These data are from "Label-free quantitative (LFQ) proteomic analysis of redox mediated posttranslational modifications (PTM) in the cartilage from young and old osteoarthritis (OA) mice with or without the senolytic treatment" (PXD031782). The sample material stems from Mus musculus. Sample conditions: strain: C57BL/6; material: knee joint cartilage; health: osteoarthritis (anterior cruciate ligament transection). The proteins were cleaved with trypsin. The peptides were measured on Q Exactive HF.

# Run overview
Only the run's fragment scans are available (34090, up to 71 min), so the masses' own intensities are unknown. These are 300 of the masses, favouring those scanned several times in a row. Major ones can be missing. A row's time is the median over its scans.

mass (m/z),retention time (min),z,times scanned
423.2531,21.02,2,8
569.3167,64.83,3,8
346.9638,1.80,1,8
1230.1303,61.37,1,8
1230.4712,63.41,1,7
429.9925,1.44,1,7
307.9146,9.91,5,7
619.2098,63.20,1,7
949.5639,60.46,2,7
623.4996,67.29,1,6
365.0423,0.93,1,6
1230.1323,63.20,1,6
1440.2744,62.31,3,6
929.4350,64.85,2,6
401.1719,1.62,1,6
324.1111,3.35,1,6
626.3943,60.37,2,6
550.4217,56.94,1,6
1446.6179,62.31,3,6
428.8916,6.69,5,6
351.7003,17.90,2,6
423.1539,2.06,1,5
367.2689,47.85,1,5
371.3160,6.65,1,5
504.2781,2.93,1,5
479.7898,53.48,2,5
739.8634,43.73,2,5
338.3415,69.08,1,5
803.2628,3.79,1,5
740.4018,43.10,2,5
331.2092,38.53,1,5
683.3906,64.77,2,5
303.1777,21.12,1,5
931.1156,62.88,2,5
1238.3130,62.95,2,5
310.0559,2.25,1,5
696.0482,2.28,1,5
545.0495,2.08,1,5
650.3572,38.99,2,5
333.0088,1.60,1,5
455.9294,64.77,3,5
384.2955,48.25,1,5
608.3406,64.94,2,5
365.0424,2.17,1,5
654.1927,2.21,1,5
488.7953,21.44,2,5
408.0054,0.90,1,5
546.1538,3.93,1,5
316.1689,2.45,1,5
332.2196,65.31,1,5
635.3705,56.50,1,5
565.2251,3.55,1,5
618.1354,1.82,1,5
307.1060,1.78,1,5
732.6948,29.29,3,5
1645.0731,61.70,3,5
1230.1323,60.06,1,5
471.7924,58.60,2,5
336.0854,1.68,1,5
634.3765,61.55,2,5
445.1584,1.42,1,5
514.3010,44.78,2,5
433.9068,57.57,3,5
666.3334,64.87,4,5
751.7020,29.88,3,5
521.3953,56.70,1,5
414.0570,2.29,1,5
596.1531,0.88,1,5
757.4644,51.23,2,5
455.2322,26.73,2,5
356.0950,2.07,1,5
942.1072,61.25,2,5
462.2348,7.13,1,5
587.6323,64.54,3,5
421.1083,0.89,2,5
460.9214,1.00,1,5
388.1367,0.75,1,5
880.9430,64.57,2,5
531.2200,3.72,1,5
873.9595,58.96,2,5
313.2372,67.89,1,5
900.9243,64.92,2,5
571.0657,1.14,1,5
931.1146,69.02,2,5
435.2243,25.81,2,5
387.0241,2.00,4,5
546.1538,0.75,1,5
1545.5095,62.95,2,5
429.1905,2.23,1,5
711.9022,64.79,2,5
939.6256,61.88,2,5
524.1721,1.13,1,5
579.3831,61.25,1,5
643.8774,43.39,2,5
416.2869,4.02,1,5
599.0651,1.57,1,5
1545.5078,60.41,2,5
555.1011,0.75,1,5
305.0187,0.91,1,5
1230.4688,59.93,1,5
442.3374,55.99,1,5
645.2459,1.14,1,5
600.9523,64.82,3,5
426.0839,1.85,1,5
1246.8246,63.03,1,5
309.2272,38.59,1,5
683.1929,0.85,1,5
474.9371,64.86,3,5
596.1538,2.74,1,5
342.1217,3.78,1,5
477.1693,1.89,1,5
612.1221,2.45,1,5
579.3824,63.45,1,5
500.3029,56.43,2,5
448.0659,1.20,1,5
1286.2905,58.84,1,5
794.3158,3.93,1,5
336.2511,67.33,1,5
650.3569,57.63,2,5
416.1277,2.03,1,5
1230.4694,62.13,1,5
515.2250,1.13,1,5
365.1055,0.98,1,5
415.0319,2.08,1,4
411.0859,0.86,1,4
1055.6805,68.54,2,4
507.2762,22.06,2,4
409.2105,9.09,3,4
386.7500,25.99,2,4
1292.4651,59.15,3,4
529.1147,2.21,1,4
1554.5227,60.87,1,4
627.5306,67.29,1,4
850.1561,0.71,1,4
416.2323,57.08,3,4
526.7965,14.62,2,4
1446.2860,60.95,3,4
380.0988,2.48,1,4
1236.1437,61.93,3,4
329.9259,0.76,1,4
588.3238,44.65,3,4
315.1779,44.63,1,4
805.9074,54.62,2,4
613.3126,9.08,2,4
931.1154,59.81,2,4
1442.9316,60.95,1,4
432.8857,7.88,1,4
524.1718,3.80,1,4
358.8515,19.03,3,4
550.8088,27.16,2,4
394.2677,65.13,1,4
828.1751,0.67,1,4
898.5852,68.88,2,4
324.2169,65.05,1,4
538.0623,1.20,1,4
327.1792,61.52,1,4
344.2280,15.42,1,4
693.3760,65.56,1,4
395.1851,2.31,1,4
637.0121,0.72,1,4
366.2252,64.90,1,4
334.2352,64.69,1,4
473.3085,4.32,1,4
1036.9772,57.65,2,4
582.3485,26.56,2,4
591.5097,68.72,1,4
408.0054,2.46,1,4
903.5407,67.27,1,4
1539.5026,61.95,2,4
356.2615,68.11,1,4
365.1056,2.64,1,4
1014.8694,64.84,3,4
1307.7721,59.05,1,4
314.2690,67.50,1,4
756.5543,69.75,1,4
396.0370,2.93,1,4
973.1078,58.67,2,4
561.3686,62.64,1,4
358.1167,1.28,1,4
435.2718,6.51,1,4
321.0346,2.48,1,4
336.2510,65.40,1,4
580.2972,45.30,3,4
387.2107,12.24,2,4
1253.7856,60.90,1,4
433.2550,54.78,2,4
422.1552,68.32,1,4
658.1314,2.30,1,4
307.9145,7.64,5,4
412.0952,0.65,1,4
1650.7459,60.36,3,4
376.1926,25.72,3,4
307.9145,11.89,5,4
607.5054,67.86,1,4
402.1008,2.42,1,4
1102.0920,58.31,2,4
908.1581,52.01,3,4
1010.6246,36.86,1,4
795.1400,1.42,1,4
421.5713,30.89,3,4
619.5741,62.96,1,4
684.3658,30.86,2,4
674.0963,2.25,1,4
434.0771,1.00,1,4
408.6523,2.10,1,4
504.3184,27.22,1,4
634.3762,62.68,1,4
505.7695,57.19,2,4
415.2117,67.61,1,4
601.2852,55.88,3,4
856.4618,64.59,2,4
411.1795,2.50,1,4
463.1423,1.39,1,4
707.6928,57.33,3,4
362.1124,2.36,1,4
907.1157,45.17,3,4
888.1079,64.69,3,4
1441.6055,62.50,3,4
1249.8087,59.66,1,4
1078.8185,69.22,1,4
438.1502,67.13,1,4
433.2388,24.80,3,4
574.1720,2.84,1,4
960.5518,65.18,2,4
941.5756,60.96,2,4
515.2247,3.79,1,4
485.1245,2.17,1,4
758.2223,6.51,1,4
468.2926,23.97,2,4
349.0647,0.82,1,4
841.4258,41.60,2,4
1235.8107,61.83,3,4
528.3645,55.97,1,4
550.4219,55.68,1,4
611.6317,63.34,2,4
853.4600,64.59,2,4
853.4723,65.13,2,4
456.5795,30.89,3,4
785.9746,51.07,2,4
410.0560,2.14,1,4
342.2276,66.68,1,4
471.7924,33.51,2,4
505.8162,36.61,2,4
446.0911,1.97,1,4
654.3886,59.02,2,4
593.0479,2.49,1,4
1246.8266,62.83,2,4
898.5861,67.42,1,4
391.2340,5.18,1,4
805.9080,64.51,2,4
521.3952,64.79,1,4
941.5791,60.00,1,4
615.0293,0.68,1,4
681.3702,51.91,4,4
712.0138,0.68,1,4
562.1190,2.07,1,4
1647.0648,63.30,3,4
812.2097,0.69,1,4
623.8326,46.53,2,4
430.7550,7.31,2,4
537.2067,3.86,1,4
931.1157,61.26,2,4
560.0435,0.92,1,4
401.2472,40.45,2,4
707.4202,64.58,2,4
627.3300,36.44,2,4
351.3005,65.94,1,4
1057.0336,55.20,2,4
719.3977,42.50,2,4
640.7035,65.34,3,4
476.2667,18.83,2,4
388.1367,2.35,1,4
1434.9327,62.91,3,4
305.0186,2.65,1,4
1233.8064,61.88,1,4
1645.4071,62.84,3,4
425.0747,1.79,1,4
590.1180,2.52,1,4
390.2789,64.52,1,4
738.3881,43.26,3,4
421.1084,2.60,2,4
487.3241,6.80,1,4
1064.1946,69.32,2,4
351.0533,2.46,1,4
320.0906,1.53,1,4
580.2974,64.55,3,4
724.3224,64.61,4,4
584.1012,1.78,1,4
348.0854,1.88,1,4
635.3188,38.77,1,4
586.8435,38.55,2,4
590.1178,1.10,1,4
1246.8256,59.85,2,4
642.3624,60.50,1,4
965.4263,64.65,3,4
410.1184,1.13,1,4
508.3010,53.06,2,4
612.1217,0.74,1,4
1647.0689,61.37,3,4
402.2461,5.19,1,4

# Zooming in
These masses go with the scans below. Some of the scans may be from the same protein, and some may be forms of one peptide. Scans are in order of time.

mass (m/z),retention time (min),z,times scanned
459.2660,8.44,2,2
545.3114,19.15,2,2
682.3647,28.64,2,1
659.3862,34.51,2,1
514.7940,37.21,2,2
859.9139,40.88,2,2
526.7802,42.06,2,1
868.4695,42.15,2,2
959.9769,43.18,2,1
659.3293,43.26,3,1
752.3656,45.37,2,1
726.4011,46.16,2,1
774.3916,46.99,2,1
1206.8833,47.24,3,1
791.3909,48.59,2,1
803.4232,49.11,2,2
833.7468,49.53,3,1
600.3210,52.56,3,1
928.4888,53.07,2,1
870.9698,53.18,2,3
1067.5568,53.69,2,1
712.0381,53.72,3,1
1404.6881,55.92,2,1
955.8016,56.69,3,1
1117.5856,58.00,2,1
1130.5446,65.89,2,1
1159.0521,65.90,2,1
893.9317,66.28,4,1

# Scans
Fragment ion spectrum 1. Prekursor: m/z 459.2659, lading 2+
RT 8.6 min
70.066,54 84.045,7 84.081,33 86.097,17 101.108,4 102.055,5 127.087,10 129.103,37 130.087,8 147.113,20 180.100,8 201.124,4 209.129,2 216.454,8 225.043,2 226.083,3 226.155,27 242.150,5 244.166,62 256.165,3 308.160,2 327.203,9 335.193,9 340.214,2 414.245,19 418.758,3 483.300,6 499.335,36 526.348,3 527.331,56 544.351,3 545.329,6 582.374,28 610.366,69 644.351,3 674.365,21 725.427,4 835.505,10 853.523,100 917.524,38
First choice: [Carbamidomethyl]-RVTIM[Oxidation]PK (confidence 0.60) or something unlisted (confidence 0.40)
Peak assignments:
70.066	imm P
84.081	imm K-NH3
86.097	imm L/I
101.108	imm K
129.103	y1-H2O
130.087	y1-NH3
147.113	y1
226.155	y2-H2O
244.166	y2
327.203	y3-CH4SO
414.245	b3
499.335	a4
527.331	b4
610.366	b5-CH4SO
674.365	b5
917.524	parent

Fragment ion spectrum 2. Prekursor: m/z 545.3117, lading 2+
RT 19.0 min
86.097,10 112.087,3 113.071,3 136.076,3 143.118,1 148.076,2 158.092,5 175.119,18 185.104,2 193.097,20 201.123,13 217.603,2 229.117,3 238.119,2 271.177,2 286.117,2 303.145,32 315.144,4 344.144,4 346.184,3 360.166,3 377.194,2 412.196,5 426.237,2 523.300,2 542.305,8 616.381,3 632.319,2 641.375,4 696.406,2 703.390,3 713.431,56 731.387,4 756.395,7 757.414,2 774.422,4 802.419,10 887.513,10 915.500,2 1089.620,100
First choice: [Carbamidomethyl]-YRPGTVALR (confidence 0.65) or something unlisted (confidence 0.35)
Peak assignments:
86.097	imm L/I
112.087	imm R-NH3
136.076	imm Y
158.092	y1-NH3
175.119	y1
193.097	a1
271.177	y2-NH3
360.166	b2-NH3
377.194	b2
426.237	int. PGTVA
616.381	y6
632.319	b5
696.406	y7-NH3
703.390	a6
713.431	y7
731.387	b6
774.422	a7
802.419	b7
887.513	a8
915.500	b8
1089.620	parent

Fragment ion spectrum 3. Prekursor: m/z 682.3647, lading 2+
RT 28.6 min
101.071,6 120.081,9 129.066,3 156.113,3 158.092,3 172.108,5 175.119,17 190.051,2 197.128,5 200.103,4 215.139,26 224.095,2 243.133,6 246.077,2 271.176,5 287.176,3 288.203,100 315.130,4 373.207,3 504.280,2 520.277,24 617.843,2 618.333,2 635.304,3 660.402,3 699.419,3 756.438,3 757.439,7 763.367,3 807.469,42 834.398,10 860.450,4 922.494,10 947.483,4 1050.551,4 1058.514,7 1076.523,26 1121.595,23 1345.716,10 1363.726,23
First choice: EIAQDFK[Dimethyl]TDLR (confidence 0.90)
Peak assignments:
101.071	imm Q
120.081	imm F
158.092	y1-NH3
172.108	int. AQ-CO
175.119	y1
200.103	int. AQ
215.139	a2
243.133	b2
271.176	y2-NH3
288.203	y2
315.130	int. AQD
373.207	int. K[Dimethyl]TD
504.280	y4
520.277	int. DFK[Dimethyl]T
617.843	y10(2+)
660.402	y5
807.469	y6
860.450	b7
922.494	y7
1050.551	y8
1058.514	b9-H2O
1076.523	b9
1121.595	y9
1363.726	parent

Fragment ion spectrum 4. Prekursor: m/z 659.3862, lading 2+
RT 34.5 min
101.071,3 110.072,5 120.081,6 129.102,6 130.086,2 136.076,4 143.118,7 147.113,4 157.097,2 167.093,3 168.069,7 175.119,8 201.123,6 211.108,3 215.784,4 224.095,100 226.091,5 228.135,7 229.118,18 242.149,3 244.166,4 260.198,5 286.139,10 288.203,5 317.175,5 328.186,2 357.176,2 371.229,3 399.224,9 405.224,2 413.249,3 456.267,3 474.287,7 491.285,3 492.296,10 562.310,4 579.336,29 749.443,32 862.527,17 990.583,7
First choice: VEVQIGIPGHLR (confidence 0.99)
Peak assignments:
101.071	imm Q
110.072	imm H
175.119	y1
201.123	a2
211.108	b2-H2O
229.118	b2
288.203	y2
328.186	b3
357.176	int. EVQ
405.224	int. IPGH
562.310	y5-NH3
579.336	y5
749.443	y7
862.527	y8
990.583	y9

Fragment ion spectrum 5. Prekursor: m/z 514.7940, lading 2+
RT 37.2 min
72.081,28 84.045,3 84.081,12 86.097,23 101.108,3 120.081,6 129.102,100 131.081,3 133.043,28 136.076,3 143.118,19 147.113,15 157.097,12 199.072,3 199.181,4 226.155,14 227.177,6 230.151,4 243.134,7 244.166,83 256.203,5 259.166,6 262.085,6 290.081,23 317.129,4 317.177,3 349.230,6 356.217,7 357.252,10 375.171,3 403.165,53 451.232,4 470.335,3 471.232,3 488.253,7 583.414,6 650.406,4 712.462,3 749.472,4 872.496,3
First choice: GVC[Carbamidomethyl]ELLIPK (confidence 0.99)
Peak assignments:
72.081	imm V
84.045	imm E-H2O
84.081	imm K-NH3
86.097	imm L/I
101.108	imm K
129.102	a2
133.043	imm C(cam)
147.113	y1
157.097	b2
199.181	int. LL-CO
226.155	y2-H2O
227.177	int. LL
243.134	int. EL
244.166	y2
262.085	int. C[Carbamidomethyl]E-CO
290.081	int. C[Carbamidomethyl]E
317.129	b3
356.217	int. ELL
357.252	y3
403.165	int. C[Carbamidomethyl]EL
470.335	y4
583.414	y5
712.462	y6
872.496	y7

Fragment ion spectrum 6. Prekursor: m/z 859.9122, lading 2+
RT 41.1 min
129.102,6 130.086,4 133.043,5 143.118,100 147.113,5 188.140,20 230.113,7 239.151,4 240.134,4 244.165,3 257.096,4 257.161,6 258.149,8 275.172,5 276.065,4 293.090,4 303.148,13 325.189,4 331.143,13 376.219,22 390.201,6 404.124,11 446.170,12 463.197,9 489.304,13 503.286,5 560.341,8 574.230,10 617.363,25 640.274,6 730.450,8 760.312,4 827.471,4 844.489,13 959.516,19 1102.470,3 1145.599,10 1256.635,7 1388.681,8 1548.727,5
First choice: [Carbamidomethyl]-IC[Carbamidomethyl]DQWDNLGALTQK (confidence 0.85) or something unlisted (confidence 0.15)
Peak assignments:
129.102	y1-H2O
130.086	y1-NH3
133.043	imm C(cam)
143.118	a1
147.113	y1
230.113	int. TQ
257.161	y2-H2O
275.172	y2
276.065	int. C[Carbamidomethyl]D
303.148	a2
331.143	b2
376.219	y3
404.124	int. C[Carbamidomethyl]DQ
446.170	b3
489.304	y4
560.341	y5
574.230	b4
617.363	y6
730.450	y7
760.312	b5
827.471	y8-NH3
844.489	y8
959.516	y9
1102.470	b8
1145.599	y10
1256.635	y11-NH3
1388.681	y12

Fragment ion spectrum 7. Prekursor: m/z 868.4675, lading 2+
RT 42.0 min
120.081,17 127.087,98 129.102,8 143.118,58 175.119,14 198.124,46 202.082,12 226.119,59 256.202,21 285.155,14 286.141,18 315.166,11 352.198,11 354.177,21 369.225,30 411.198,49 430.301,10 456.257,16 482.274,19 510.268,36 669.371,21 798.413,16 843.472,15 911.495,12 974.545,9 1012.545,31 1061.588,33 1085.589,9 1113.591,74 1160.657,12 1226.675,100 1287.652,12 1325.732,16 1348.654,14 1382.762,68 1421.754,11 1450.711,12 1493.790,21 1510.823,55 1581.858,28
First choice: NSLGGFVSTQDTVVALK (confidence 0.90)
Peak assignments:
120.081	imm F
129.102	y1-H2O
202.082	b2
315.166	b3
354.177	b4-H2O
411.198	b5-H2O
430.301	y4
974.545	y9
1061.588	y10
1160.657	y11
1421.754	y14

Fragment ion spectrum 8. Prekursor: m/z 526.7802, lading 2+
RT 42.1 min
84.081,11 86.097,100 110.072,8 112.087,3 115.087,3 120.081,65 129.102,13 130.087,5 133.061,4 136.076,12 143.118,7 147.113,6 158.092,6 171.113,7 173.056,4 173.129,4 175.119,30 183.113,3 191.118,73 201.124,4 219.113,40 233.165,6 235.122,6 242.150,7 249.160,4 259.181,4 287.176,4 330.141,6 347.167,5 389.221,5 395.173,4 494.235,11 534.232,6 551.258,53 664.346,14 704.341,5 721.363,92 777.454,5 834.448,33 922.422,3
First choice: AFIGLGFGDR (confidence 0.99)
Peak assignments:
86.097	imm L/I
112.087	imm R-NH3
120.081	imm F
143.118	int. IG-CO
158.092	y1-NH3
171.113	int. IG
173.056	int. GD
175.119	y1
191.118	a2
219.113	b2
330.141	y3-NH3
347.167	y3
389.221	b4
494.235	y4
534.232	y5-NH3
551.258	y5
664.346	y6
704.341	y7-NH3
721.363	y7
834.448	y8

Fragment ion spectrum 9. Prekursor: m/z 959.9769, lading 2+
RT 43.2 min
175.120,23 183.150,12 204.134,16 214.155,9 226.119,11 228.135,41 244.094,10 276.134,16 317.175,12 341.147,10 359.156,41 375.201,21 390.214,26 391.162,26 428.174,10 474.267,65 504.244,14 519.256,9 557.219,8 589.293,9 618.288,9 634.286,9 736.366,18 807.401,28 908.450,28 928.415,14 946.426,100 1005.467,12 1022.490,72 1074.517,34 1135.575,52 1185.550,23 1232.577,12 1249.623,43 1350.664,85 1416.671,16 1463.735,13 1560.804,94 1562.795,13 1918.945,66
First choice: KDDPLTNLNTAFDVAER (confidence 0.99)
Peak assignments:
175.120	y1
226.119	b2-H2O
228.135	int. NL
341.147	b3-H2O
359.156	b3
375.201	y3
474.267	y4
589.293	y5
736.366	y6
807.401	y7
908.450	y8
1005.467	y9-NH3
1022.490	y9
1135.575	y10
1232.577	y11-NH3
1249.623	y11
1350.664	y12
1463.735	y13
1560.804	y14
1918.945	parent

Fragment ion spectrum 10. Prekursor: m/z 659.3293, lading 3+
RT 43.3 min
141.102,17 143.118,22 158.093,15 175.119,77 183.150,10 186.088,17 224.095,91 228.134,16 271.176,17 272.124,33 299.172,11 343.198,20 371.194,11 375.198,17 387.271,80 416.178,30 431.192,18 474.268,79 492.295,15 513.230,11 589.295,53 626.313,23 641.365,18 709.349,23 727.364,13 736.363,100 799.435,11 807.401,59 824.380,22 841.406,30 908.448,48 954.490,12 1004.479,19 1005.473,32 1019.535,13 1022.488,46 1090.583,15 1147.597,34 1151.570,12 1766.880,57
Relative to scan 9, the neutral mass is about 57.03 Da heavier. Recurring here: that scan's y1, y3, y4, y5, y6, y7, y8 and y9. Moved by the same mass: that scan's b3 to 416.178.
First choice: [Carbamidomethyl]-KDDPLTNLNTAFDVAER (confidence 0.70) or something unlisted (confidence 0.30)
Peak assignments:
158.093	y1-NH3
175.119	y1
228.134	int. NL
375.198	y3
416.178	b3
474.268	y4
513.230	b4
589.295	y5
626.313	b5
709.349	b6-H2O
727.364	b6
736.363	y6
807.401	y7
824.380	b7-NH3
841.406	b7
908.448	y8
954.490	b8
1004.479	y9-H2O
1005.473	y9-NH3
1022.488	y9
1151.570	b10-H2O

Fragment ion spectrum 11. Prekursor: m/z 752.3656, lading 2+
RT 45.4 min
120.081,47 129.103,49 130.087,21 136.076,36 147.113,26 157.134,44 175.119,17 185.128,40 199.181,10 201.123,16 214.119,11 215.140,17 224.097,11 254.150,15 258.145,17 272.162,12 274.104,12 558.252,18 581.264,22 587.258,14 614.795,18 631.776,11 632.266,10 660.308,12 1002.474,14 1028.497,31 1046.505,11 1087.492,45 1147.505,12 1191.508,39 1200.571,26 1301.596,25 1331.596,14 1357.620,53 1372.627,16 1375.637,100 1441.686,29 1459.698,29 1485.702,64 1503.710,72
First choice: no peptide assigned

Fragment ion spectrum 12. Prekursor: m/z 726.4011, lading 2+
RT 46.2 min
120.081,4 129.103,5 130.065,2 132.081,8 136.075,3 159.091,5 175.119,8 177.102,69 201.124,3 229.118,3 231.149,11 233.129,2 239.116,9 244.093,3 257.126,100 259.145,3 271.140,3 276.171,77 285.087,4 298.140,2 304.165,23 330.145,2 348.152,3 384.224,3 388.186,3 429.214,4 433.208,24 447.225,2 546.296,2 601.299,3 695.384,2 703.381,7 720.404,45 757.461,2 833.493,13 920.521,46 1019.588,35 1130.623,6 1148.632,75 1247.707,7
First choice: unassigned

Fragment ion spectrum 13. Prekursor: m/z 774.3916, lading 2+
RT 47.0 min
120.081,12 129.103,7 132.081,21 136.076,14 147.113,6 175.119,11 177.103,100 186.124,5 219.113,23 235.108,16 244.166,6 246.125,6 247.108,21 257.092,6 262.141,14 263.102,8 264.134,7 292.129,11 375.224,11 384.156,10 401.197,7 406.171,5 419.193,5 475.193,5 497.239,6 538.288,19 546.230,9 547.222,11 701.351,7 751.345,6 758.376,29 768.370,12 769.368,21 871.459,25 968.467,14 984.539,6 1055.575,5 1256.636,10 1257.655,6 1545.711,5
First choice: unassigned

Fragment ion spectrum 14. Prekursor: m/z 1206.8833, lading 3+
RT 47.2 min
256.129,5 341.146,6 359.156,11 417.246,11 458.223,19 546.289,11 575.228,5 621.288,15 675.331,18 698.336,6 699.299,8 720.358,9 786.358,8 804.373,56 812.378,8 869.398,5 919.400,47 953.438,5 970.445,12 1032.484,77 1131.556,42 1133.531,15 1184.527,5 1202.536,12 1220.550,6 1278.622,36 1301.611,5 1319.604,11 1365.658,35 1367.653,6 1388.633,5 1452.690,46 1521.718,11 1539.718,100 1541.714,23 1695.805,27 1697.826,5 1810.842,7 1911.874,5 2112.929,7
First choice: NPDKEDLGTYSVSVSDTDGVSSSFVLDEEELER (confidence 0.50) or NPDKEDIGTYSVSVSDTDGVSSSFVLDEEELER (confidence 0.50)
The I/L forms fit the peaks equally well.
Peak assignments (top candidate):
341.146	b6-H2O(2+)
359.156	int. DGVS
417.246	y3
546.289	y4
675.331	y5
698.336	int. PDKEDL
699.299	b6
786.358	y6-H2O
804.373	y6
812.378	b7
869.398	b8
919.400	y7
970.445	b9
1032.484	y8
1131.556	y9
1202.536	b11-H2O
1220.550	b11
1278.622	y10
1301.611	b12-H2O
1319.604	b12
1365.658	y11
1388.633	b13-H2O
1452.690	y12
1521.718	y13-H2O
1539.718	y13
1695.805	y15
1810.842	y16
1911.874	y17

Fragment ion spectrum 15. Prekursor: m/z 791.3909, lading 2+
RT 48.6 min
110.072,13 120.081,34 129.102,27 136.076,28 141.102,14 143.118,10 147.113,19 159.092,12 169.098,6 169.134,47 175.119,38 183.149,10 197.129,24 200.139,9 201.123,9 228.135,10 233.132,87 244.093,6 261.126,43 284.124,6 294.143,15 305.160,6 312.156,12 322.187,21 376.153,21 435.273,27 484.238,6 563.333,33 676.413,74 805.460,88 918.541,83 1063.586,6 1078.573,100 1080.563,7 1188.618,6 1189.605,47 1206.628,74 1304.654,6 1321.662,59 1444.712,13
First choice: M[Oxidation]LDQC[Carbamidomethyl]LELQLFR (confidence 0.99)
Peak assignments:
120.081	imm F
175.119	y1
197.129	b2-CH4SO
233.132	a2
244.093	int. DQ
261.126	b2
305.160	y2-NH3
312.156	b3-CH4SO
322.187	y2
376.153	b3
435.273	y3
563.333	y4
676.413	y5
805.460	y6
918.541	y7
1078.573	y8
1188.618	y9-H2O
1189.605	y9-NH3
1206.628	y9
1321.662	y10

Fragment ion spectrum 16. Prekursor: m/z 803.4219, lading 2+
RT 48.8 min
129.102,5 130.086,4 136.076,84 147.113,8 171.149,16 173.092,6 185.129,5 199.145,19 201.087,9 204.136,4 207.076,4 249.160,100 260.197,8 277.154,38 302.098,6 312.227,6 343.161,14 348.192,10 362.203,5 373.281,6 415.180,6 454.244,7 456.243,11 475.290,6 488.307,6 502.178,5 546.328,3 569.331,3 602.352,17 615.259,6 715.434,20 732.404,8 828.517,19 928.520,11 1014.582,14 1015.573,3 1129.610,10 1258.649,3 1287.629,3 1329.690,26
First choice: YIAEDGEIINDILK (confidence 0.99)
Peak assignments:
129.102	y1-H2O
130.086	y1-NH3
136.076	imm Y
147.113	y1
173.092	int. AE-CO
185.129	int. IA
201.087	int. AE
249.160	a2
260.197	y2
277.154	b2
302.098	int. EDG
343.161	int. IND
348.192	b3
373.281	y3
415.180	int. DGEI
456.243	int. IIND
488.307	y4
602.352	y5
715.434	y6
828.517	y7
1014.582	y9
1129.610	y10
1258.649	y11
1329.690	y12

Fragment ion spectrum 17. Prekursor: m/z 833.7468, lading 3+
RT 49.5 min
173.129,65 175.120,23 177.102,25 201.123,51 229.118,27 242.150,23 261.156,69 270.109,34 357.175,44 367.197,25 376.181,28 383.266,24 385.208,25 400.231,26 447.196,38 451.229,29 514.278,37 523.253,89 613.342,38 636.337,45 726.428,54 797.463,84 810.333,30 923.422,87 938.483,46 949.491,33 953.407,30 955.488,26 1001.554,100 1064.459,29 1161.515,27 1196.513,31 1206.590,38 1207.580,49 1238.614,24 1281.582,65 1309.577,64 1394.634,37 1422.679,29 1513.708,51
First choice: IDQLEC[Carbamidomethyl]DH[Carbamidomethyl]QLIQEALIFDNK (confidence 0.60) or IDQLEC[Carbamidomethyl]D[Carbamidomethyl]HQLIQEALIFDNK (confidence 0.05) or IDQLE[Carbamidomethyl]C[Carbamidomethyl]DHQLIQEALIFDNK (confidence 0.05) or something unlisted (confidence 0.30)
The fragments leave the site open.
Peak assignments (top candidate):
201.123	a2
229.118	b2
261.156	y2
357.175	b3
376.181	y3
523.253	y4
636.337	y5
949.491	y8
1196.513	b9
1281.582	a10
1309.577	b10
1422.679	b11

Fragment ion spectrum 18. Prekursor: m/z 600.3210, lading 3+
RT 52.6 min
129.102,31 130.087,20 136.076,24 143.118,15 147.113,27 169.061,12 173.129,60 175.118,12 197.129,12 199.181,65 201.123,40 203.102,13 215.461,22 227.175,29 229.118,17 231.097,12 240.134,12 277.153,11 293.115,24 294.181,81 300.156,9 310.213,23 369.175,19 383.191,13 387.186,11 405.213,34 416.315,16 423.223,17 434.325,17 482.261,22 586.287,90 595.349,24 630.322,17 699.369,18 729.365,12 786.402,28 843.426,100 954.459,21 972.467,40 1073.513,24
First choice: ILTVEGLTEGSLYEFK (confidence 0.99)
Peak assignments:
129.102	y1-H2O
130.087	y1-NH3
136.076	imm Y
147.113	y1
173.129	int. TV-CO
199.181	a2
201.123	int. TV
203.102	int. TE-CO
227.175	b2
229.118	int. VE
231.097	int. TE
277.153	y2-NH3
293.115	int. YE
294.181	y2
300.156	int. EGL
310.213	b3-H2O
387.186	int. TVEG
405.213	y3-H2O
423.223	y3
586.287	y4
595.349	b6-H2O
699.369	y5
786.402	y6
843.426	y7
954.459	y8-H2O
972.467	y8
1073.513	y9

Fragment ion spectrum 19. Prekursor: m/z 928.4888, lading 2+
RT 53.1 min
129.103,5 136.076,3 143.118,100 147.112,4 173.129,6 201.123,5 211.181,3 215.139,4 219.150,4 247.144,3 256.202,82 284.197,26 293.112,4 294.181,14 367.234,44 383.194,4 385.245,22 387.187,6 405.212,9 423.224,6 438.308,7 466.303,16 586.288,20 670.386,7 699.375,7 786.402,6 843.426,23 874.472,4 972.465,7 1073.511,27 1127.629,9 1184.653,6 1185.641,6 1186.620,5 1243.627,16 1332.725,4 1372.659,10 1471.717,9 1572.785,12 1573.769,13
Relative to scan 18, the neutral mass is about 57.02 Da heavier. Recurring here: scan 18's y2, y3, y4, y5, y6, y7, y8 and y9. Shifted by that mass: scan 18's b2 to 284.197.
First choice: [Carbamidomethyl]-ILTVEGLTEGSLYEFK (confidence 0.65) or something unlisted (confidence 0.35)
Peak assignments:
129.103	y1-H2O
136.076	imm Y
143.118	a1
147.112	y1
173.129	int. TV-CO
201.123	int. TV
215.139	int. LT
256.202	a2
284.197	b2
293.112	int. YE
294.181	y2
367.234	b3-H2O
385.245	b3
387.187	int. TVEG
405.212	y3-H2O
423.224	y3
466.303	b4-H2O
586.288	y4
670.386	b6
699.375	y5
786.402	y6
843.426	y7
972.465	y8
1073.511	y9
1186.620	y10
1243.627	y11
1372.659	y12
1471.717	y13
1572.785	y14

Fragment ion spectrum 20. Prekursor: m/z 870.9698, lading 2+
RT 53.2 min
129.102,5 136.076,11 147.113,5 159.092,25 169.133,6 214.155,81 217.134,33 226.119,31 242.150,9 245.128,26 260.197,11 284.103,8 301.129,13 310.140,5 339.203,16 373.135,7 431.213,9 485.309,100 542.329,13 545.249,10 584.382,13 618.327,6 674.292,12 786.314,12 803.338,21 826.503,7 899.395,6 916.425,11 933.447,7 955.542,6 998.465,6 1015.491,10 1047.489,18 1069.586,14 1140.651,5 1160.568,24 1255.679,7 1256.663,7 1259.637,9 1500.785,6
First choice: unidentified

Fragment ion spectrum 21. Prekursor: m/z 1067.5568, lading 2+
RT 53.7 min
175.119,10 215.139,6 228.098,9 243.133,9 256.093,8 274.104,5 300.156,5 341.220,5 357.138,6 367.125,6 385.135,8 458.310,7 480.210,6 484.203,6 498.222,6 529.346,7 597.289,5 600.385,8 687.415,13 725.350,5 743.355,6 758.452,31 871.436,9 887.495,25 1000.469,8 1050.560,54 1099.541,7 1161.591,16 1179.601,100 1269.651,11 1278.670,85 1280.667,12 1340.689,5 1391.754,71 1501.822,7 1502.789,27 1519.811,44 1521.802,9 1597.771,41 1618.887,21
First choice: LEGSEVQLVEYEASAAGLIR (confidence 0.99)
Peak assignments:
175.119	y1
215.139	a2
243.133	b2
256.093	int. EGS-H2O
274.104	int. EGS
300.156	b3
341.220	int. VQL
458.310	y4
498.222	b5-H2O
529.346	y5
597.289	b6-H2O
600.385	y6
687.415	y7
725.350	b7-H2O
743.355	b7
758.452	y8
887.495	y9
1050.560	y10
1161.591	y11-H2O
1179.601	y11
1278.670	y12
1391.754	y13
1502.789	y14-NH3
1519.811	y14
1618.887	y15

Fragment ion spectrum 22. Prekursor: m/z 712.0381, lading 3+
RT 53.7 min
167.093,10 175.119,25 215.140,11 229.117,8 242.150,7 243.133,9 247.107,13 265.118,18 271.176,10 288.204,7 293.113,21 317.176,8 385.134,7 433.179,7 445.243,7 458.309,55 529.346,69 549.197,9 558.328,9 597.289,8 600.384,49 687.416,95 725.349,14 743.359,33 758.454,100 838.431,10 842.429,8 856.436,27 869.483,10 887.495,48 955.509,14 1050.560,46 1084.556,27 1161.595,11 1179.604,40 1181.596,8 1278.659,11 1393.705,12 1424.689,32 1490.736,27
The same neutral mass as scan 21, in a different charge state and at about the same time. Recurring here: that scan's y5, y6, y7, y8, y9, y10, y11 and y12.
First choice: LEGSEVQLVEYEASAAGLIR (confidence 0.99)
Peak assignments:
175.119	y1
215.140	a2
229.117	int. EV
242.150	int. QL
243.133	b2
265.118	int. EY-CO
271.176	y2-NH3
288.204	y2
293.113	int. EY
458.309	y4
529.346	y5
597.289	b6-H2O
600.384	y6
687.416	y7
725.349	b7-H2O
743.359	b7
758.454	y8
838.431	b8-H2O
856.436	b8
869.483	y9-H2O
887.495	y9
955.509	b9
1050.560	y10
1084.556	b10
1161.595	y11-H2O
1179.604	y11
1278.659	y12

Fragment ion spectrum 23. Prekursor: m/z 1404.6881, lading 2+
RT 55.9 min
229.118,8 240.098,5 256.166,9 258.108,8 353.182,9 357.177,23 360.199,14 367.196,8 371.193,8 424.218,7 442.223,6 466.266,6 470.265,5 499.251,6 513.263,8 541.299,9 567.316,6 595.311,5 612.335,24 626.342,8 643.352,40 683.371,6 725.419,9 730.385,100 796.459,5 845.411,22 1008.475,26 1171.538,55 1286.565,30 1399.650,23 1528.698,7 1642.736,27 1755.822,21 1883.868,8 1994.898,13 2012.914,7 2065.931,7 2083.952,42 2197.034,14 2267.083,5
First choice: VEQIAAIAQELNELDYYDSPSVNAR (confidence 0.99)
Peak assignments:
229.118	b2
240.098	int. EQ-H2O
256.166	int. IAA
258.108	int. EQ
353.182	int. EQI-H2O
357.177	b3
360.199	y3
371.193	int. EQI
470.265	b4
541.299	b5
595.311	b6-NH3
612.335	b6
643.352	y6
725.419	b7
730.385	y7
796.459	b8
845.411	y8
1008.475	y9
1171.538	y10
1286.565	y11
1399.650	y12
1528.698	y13
1642.736	y14
1755.822	y15
1994.898	y17-H2O
2012.914	y17
2065.931	y18-H2O
2083.952	y18
2197.034	y19

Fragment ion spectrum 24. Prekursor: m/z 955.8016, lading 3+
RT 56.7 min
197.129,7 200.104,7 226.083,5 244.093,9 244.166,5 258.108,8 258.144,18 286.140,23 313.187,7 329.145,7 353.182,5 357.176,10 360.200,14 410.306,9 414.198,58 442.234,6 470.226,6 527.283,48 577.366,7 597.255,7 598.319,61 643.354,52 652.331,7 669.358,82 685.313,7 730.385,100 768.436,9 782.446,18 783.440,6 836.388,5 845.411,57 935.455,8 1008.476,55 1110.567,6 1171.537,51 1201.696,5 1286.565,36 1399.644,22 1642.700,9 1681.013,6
Relative to scan 23, this peptide measures about 57.02 Da heavier. Shared peaks include that scan's y3, y6, y7, y8, y9, y10, y11 and y12. Shifted by that mass: scan 23's b2 to 286.140, b3 to 414.198, b4 to 527.283, b5 to 598.319, b6 to 669.358.
First choice: [Carbamidomethyl]-VEQIAAIAQELNELDYYDSPSVNAR (confidence 0.75) or something unlisted (confidence 0.25)
Peak assignments:
200.104	int. AQ
226.083	int. NE-H2O
244.093	int. NE
258.108	int. EQ
258.144	a2
286.140	b2
313.187	int. QIA
329.145	int. AQE
357.176	int. ELN
360.200	y3
414.198	b3
527.283	b4
598.319	b5
643.354	y6
652.331	b6-NH3
669.358	b6
730.385	y7
782.446	b7
845.411	y8
1008.476	y9
1171.537	y10
1286.565	y11
1399.644	y12

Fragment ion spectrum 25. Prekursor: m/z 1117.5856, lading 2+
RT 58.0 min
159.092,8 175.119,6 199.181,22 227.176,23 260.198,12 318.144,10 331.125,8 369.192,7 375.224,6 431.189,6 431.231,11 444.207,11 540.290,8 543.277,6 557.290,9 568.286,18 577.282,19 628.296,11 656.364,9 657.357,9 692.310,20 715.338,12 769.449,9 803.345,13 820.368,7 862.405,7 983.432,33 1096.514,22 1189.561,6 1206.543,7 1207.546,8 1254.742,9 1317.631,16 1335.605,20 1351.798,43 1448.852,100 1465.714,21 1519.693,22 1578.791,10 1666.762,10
First choice: LLVDSQLLQQLYQDSDDLK (confidence 0.99)
Peak assignments:
199.181	a2
227.176	b2
260.198	y2
331.125	int. DSQ
375.224	y3
444.207	int. DSQL
577.282	y5
656.364	b6
692.310	y6
769.449	b7
803.345	y7-NH3
820.368	y7
983.432	y8
1096.514	y9
1207.546	y10-NH3
1335.605	y11-NH3
1465.714	y12
1578.791	y13

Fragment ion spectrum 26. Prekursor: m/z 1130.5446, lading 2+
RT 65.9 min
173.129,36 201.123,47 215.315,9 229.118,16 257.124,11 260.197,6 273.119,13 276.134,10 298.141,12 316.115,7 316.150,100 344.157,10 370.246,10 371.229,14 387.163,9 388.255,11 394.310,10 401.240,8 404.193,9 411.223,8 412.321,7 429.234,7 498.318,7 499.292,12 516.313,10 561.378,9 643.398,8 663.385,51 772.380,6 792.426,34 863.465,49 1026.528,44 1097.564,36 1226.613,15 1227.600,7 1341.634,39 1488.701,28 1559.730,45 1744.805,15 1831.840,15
First choice: SLDLSGQAFDEAYAEFQQLK (confidence 0.99)
Peak assignments:
173.129	a2
201.123	b2
229.118	int. LD
257.124	int. QQ
260.197	y2
273.119	int. SGQ
276.134	int. FQ
298.141	b3-H2O
316.115	int. DEA
316.150	b3
344.157	int. SGQA
370.246	y3-H2O
371.229	y3-NH3
388.255	y3
401.240	a4
404.193	int. FQQ
411.223	b4-H2O
429.234	b4
499.292	y4-NH3
516.313	y4
663.385	y5
772.380	b8
792.426	y6
863.465	y7
1026.528	y8
1097.564	y9
1226.613	y10
1341.634	y11
1488.701	y12
1559.730	y13
1744.805	y15
1831.840	y16

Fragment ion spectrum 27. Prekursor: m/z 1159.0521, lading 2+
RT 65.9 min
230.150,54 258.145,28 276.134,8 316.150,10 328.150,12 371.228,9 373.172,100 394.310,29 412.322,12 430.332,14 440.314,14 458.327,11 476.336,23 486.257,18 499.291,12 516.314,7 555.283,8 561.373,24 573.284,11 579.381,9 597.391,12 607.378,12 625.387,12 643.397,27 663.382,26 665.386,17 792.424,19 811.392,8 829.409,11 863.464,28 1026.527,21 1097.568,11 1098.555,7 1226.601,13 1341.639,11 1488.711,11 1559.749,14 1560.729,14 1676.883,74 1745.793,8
Compared with scan 26, this peptide measures about 57.02 Da heavier. Recurring here: that scan's y6, y7, y8, y9, y10, y11, y12 and y13. Shifted by that mass: that scan's b2 to 258.145, b3 to 373.172, b4 to 486.257, b8 to 829.409.
First choice: [Carbamidomethyl]-SLDLSGQAFDEAYAEFQQLK (confidence 0.75) or something unlisted (confidence 0.25)
Peak assignments:
230.150	a2
258.145	b2
276.134	int. FQ
316.150	int. DLS
371.228	y3-NH3
373.172	b3
486.257	b4
499.291	y4-NH3
516.314	y4
555.283	b5-H2O
573.284	b5
663.382	y5
792.424	y6
811.392	b8-H2O
829.409	b8
863.464	y7
1026.527	y8
1097.568	y9
1226.601	y10
1341.639	y11
1488.711	y12
1559.749	y13

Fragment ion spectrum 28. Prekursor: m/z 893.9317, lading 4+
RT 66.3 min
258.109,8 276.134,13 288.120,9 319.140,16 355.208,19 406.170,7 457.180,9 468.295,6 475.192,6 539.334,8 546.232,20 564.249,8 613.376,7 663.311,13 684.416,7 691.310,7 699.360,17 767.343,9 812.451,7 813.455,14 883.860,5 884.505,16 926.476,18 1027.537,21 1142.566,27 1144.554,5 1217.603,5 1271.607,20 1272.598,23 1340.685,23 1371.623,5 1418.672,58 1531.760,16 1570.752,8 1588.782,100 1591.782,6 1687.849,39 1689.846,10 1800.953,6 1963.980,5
First choice: [Carbamyl]-FQSSAVM[Oxidation]ALQEASEAYLVGLFEDTNLC[Carbamidomethyl]AIHAK (confidence 0.85) or something unlisted (confidence 0.15)
Peak assignments:
258.109	int. QE
288.120	int. EAS
319.140	b2
355.208	y3
406.170	b3
468.295	y4
475.192	b4-H2O
539.334	y5
546.232	b5-H2O
564.249	b5
663.311	b6
699.360	y6
812.451	y7
1027.537	y9
1142.566	y10
1271.607	y11
1418.672	y12
1531.760	y13
1570.752	y14-H2O
1588.782	y14
1687.849	y15
1800.953	y16
1963.980	y17

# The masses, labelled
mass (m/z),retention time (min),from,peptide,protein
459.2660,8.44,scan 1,[Carbamidomethyl]-RVTIM[Oxidation]PK (uncertain),"H3c2 (or a close relative), if the peptide is right"
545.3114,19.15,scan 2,[Carbamidomethyl]-YRPGTVALR (uncertain),"H3c2 (or a close relative), if the peptide is right"
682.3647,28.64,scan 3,EIAQDFK[Dimethyl]TDLR,H3c2 (or a close relative)
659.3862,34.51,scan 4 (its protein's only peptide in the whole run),VEVQIGIPGHLR,Loxl3 (rests on one peptide)
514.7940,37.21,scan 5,GVC[Carbamidomethyl]ELLIPK,Myom2
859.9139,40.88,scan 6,[Carbamidomethyl]-IC[Carbamidomethyl]DQWDNLGALTQK,Actn1
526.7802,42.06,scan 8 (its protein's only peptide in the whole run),AFIGLGFGDR,Necap2 (rests on one peptide)
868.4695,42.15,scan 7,NSLGGFVSTQDTVVALK,Cd109
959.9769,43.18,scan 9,KDDPLTNLNTAFDVAER,Actn1
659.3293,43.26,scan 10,[Carbamidomethyl]-KDDPLTNLNTAFDVAER (uncertain),"Actn1, if the peptide is right"
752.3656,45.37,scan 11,unassigned,-
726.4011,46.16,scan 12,unassigned,-
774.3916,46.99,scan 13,unassigned,-
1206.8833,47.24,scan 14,NPDKEDLGTYSVSVSDTDGVSSSFVLDEEELER (I or L uncertain),Myom2
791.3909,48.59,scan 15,M[Oxidation]LDQC[Carbamidomethyl]LELQLFR,Spta1
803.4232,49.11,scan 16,YIAEDGEIINDILK,Cd109
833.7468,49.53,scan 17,IDQLEC[Carbamidomethyl]DH[Carbamidomethyl]QLIQEALIFDNK (uncertain),"Actn1, if the peptide is right"
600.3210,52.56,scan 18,ILTVEGLTEGSLYEFK,Myom2
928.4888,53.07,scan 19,[Carbamidomethyl]-ILTVEGLTEGSLYEFK (uncertain),"Myom2, if the peptide is right"
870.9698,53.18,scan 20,unassigned,-
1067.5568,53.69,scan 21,LEGSEVQLVEYEASAAGLIR,Dpp3
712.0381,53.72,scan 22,LEGSEVQLVEYEASAAGLIR,Dpp3
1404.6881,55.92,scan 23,VEQIAAIAQELNELDYYDSPSVNAR,Actn1
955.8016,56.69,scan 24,[Carbamidomethyl]-VEQIAAIAQELNELDYYDSPSVNAR (uncertain),"Actn1, if the peptide is right"
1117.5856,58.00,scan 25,LLVDSQLLQQLYQDSDDLK,Spta1
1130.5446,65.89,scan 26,SLDLSGQAFDEAYAEFQQLK,Myom2
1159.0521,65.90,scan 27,[Carbamidomethyl]-SLDLSGQAFDEAYAEFQQLK (uncertain),"Myom2, if the peptide is right"
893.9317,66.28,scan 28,[Carbamyl]-FQSSAVM[Oxidation]ALQEASEAYLVGLFEDTNLC[Carbamidomethyl]AIHAK,H3c2

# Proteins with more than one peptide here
- Scans 3 and 28: 2 peptides of Histone H3.2 (H3c2, P84228). These scans cover residues 74-116 of its 136 residues. 1 of the peptides could also come from a close relative. Scans 1 and 2 may belong here too.
- Scans 5, 14, 18 and 26: 4 peptides of Myomesin 2 (Myom2, Q14BI5). These scans cover residues 769-784, 971-1003, 1181-1189 and 1315-1334 of its 1463 residues. Scans 19 and 27 may belong here too.
- Scans 6, 9 and 23: 3 peptides of Alpha-actinin-1 (Actn1, Q7TPR4). These scans cover residues 198-214, 451-475 and 479-492 of its 892 residues. Scans 10, 17 and 24 may belong here too.
- Scans 7 and 16: 2 peptides of CD109 antigen (Cd109, Q8R422). These scans cover residues 537-550 and 1174-1190 of its 1442 residues.
- Scans 15 and 25: 2 peptides of Spectrin alpha chain, erythrocytic 1 (Spta1, P08032). These scans cover residues 575-593 and 1388-1399 of its 2415 residues.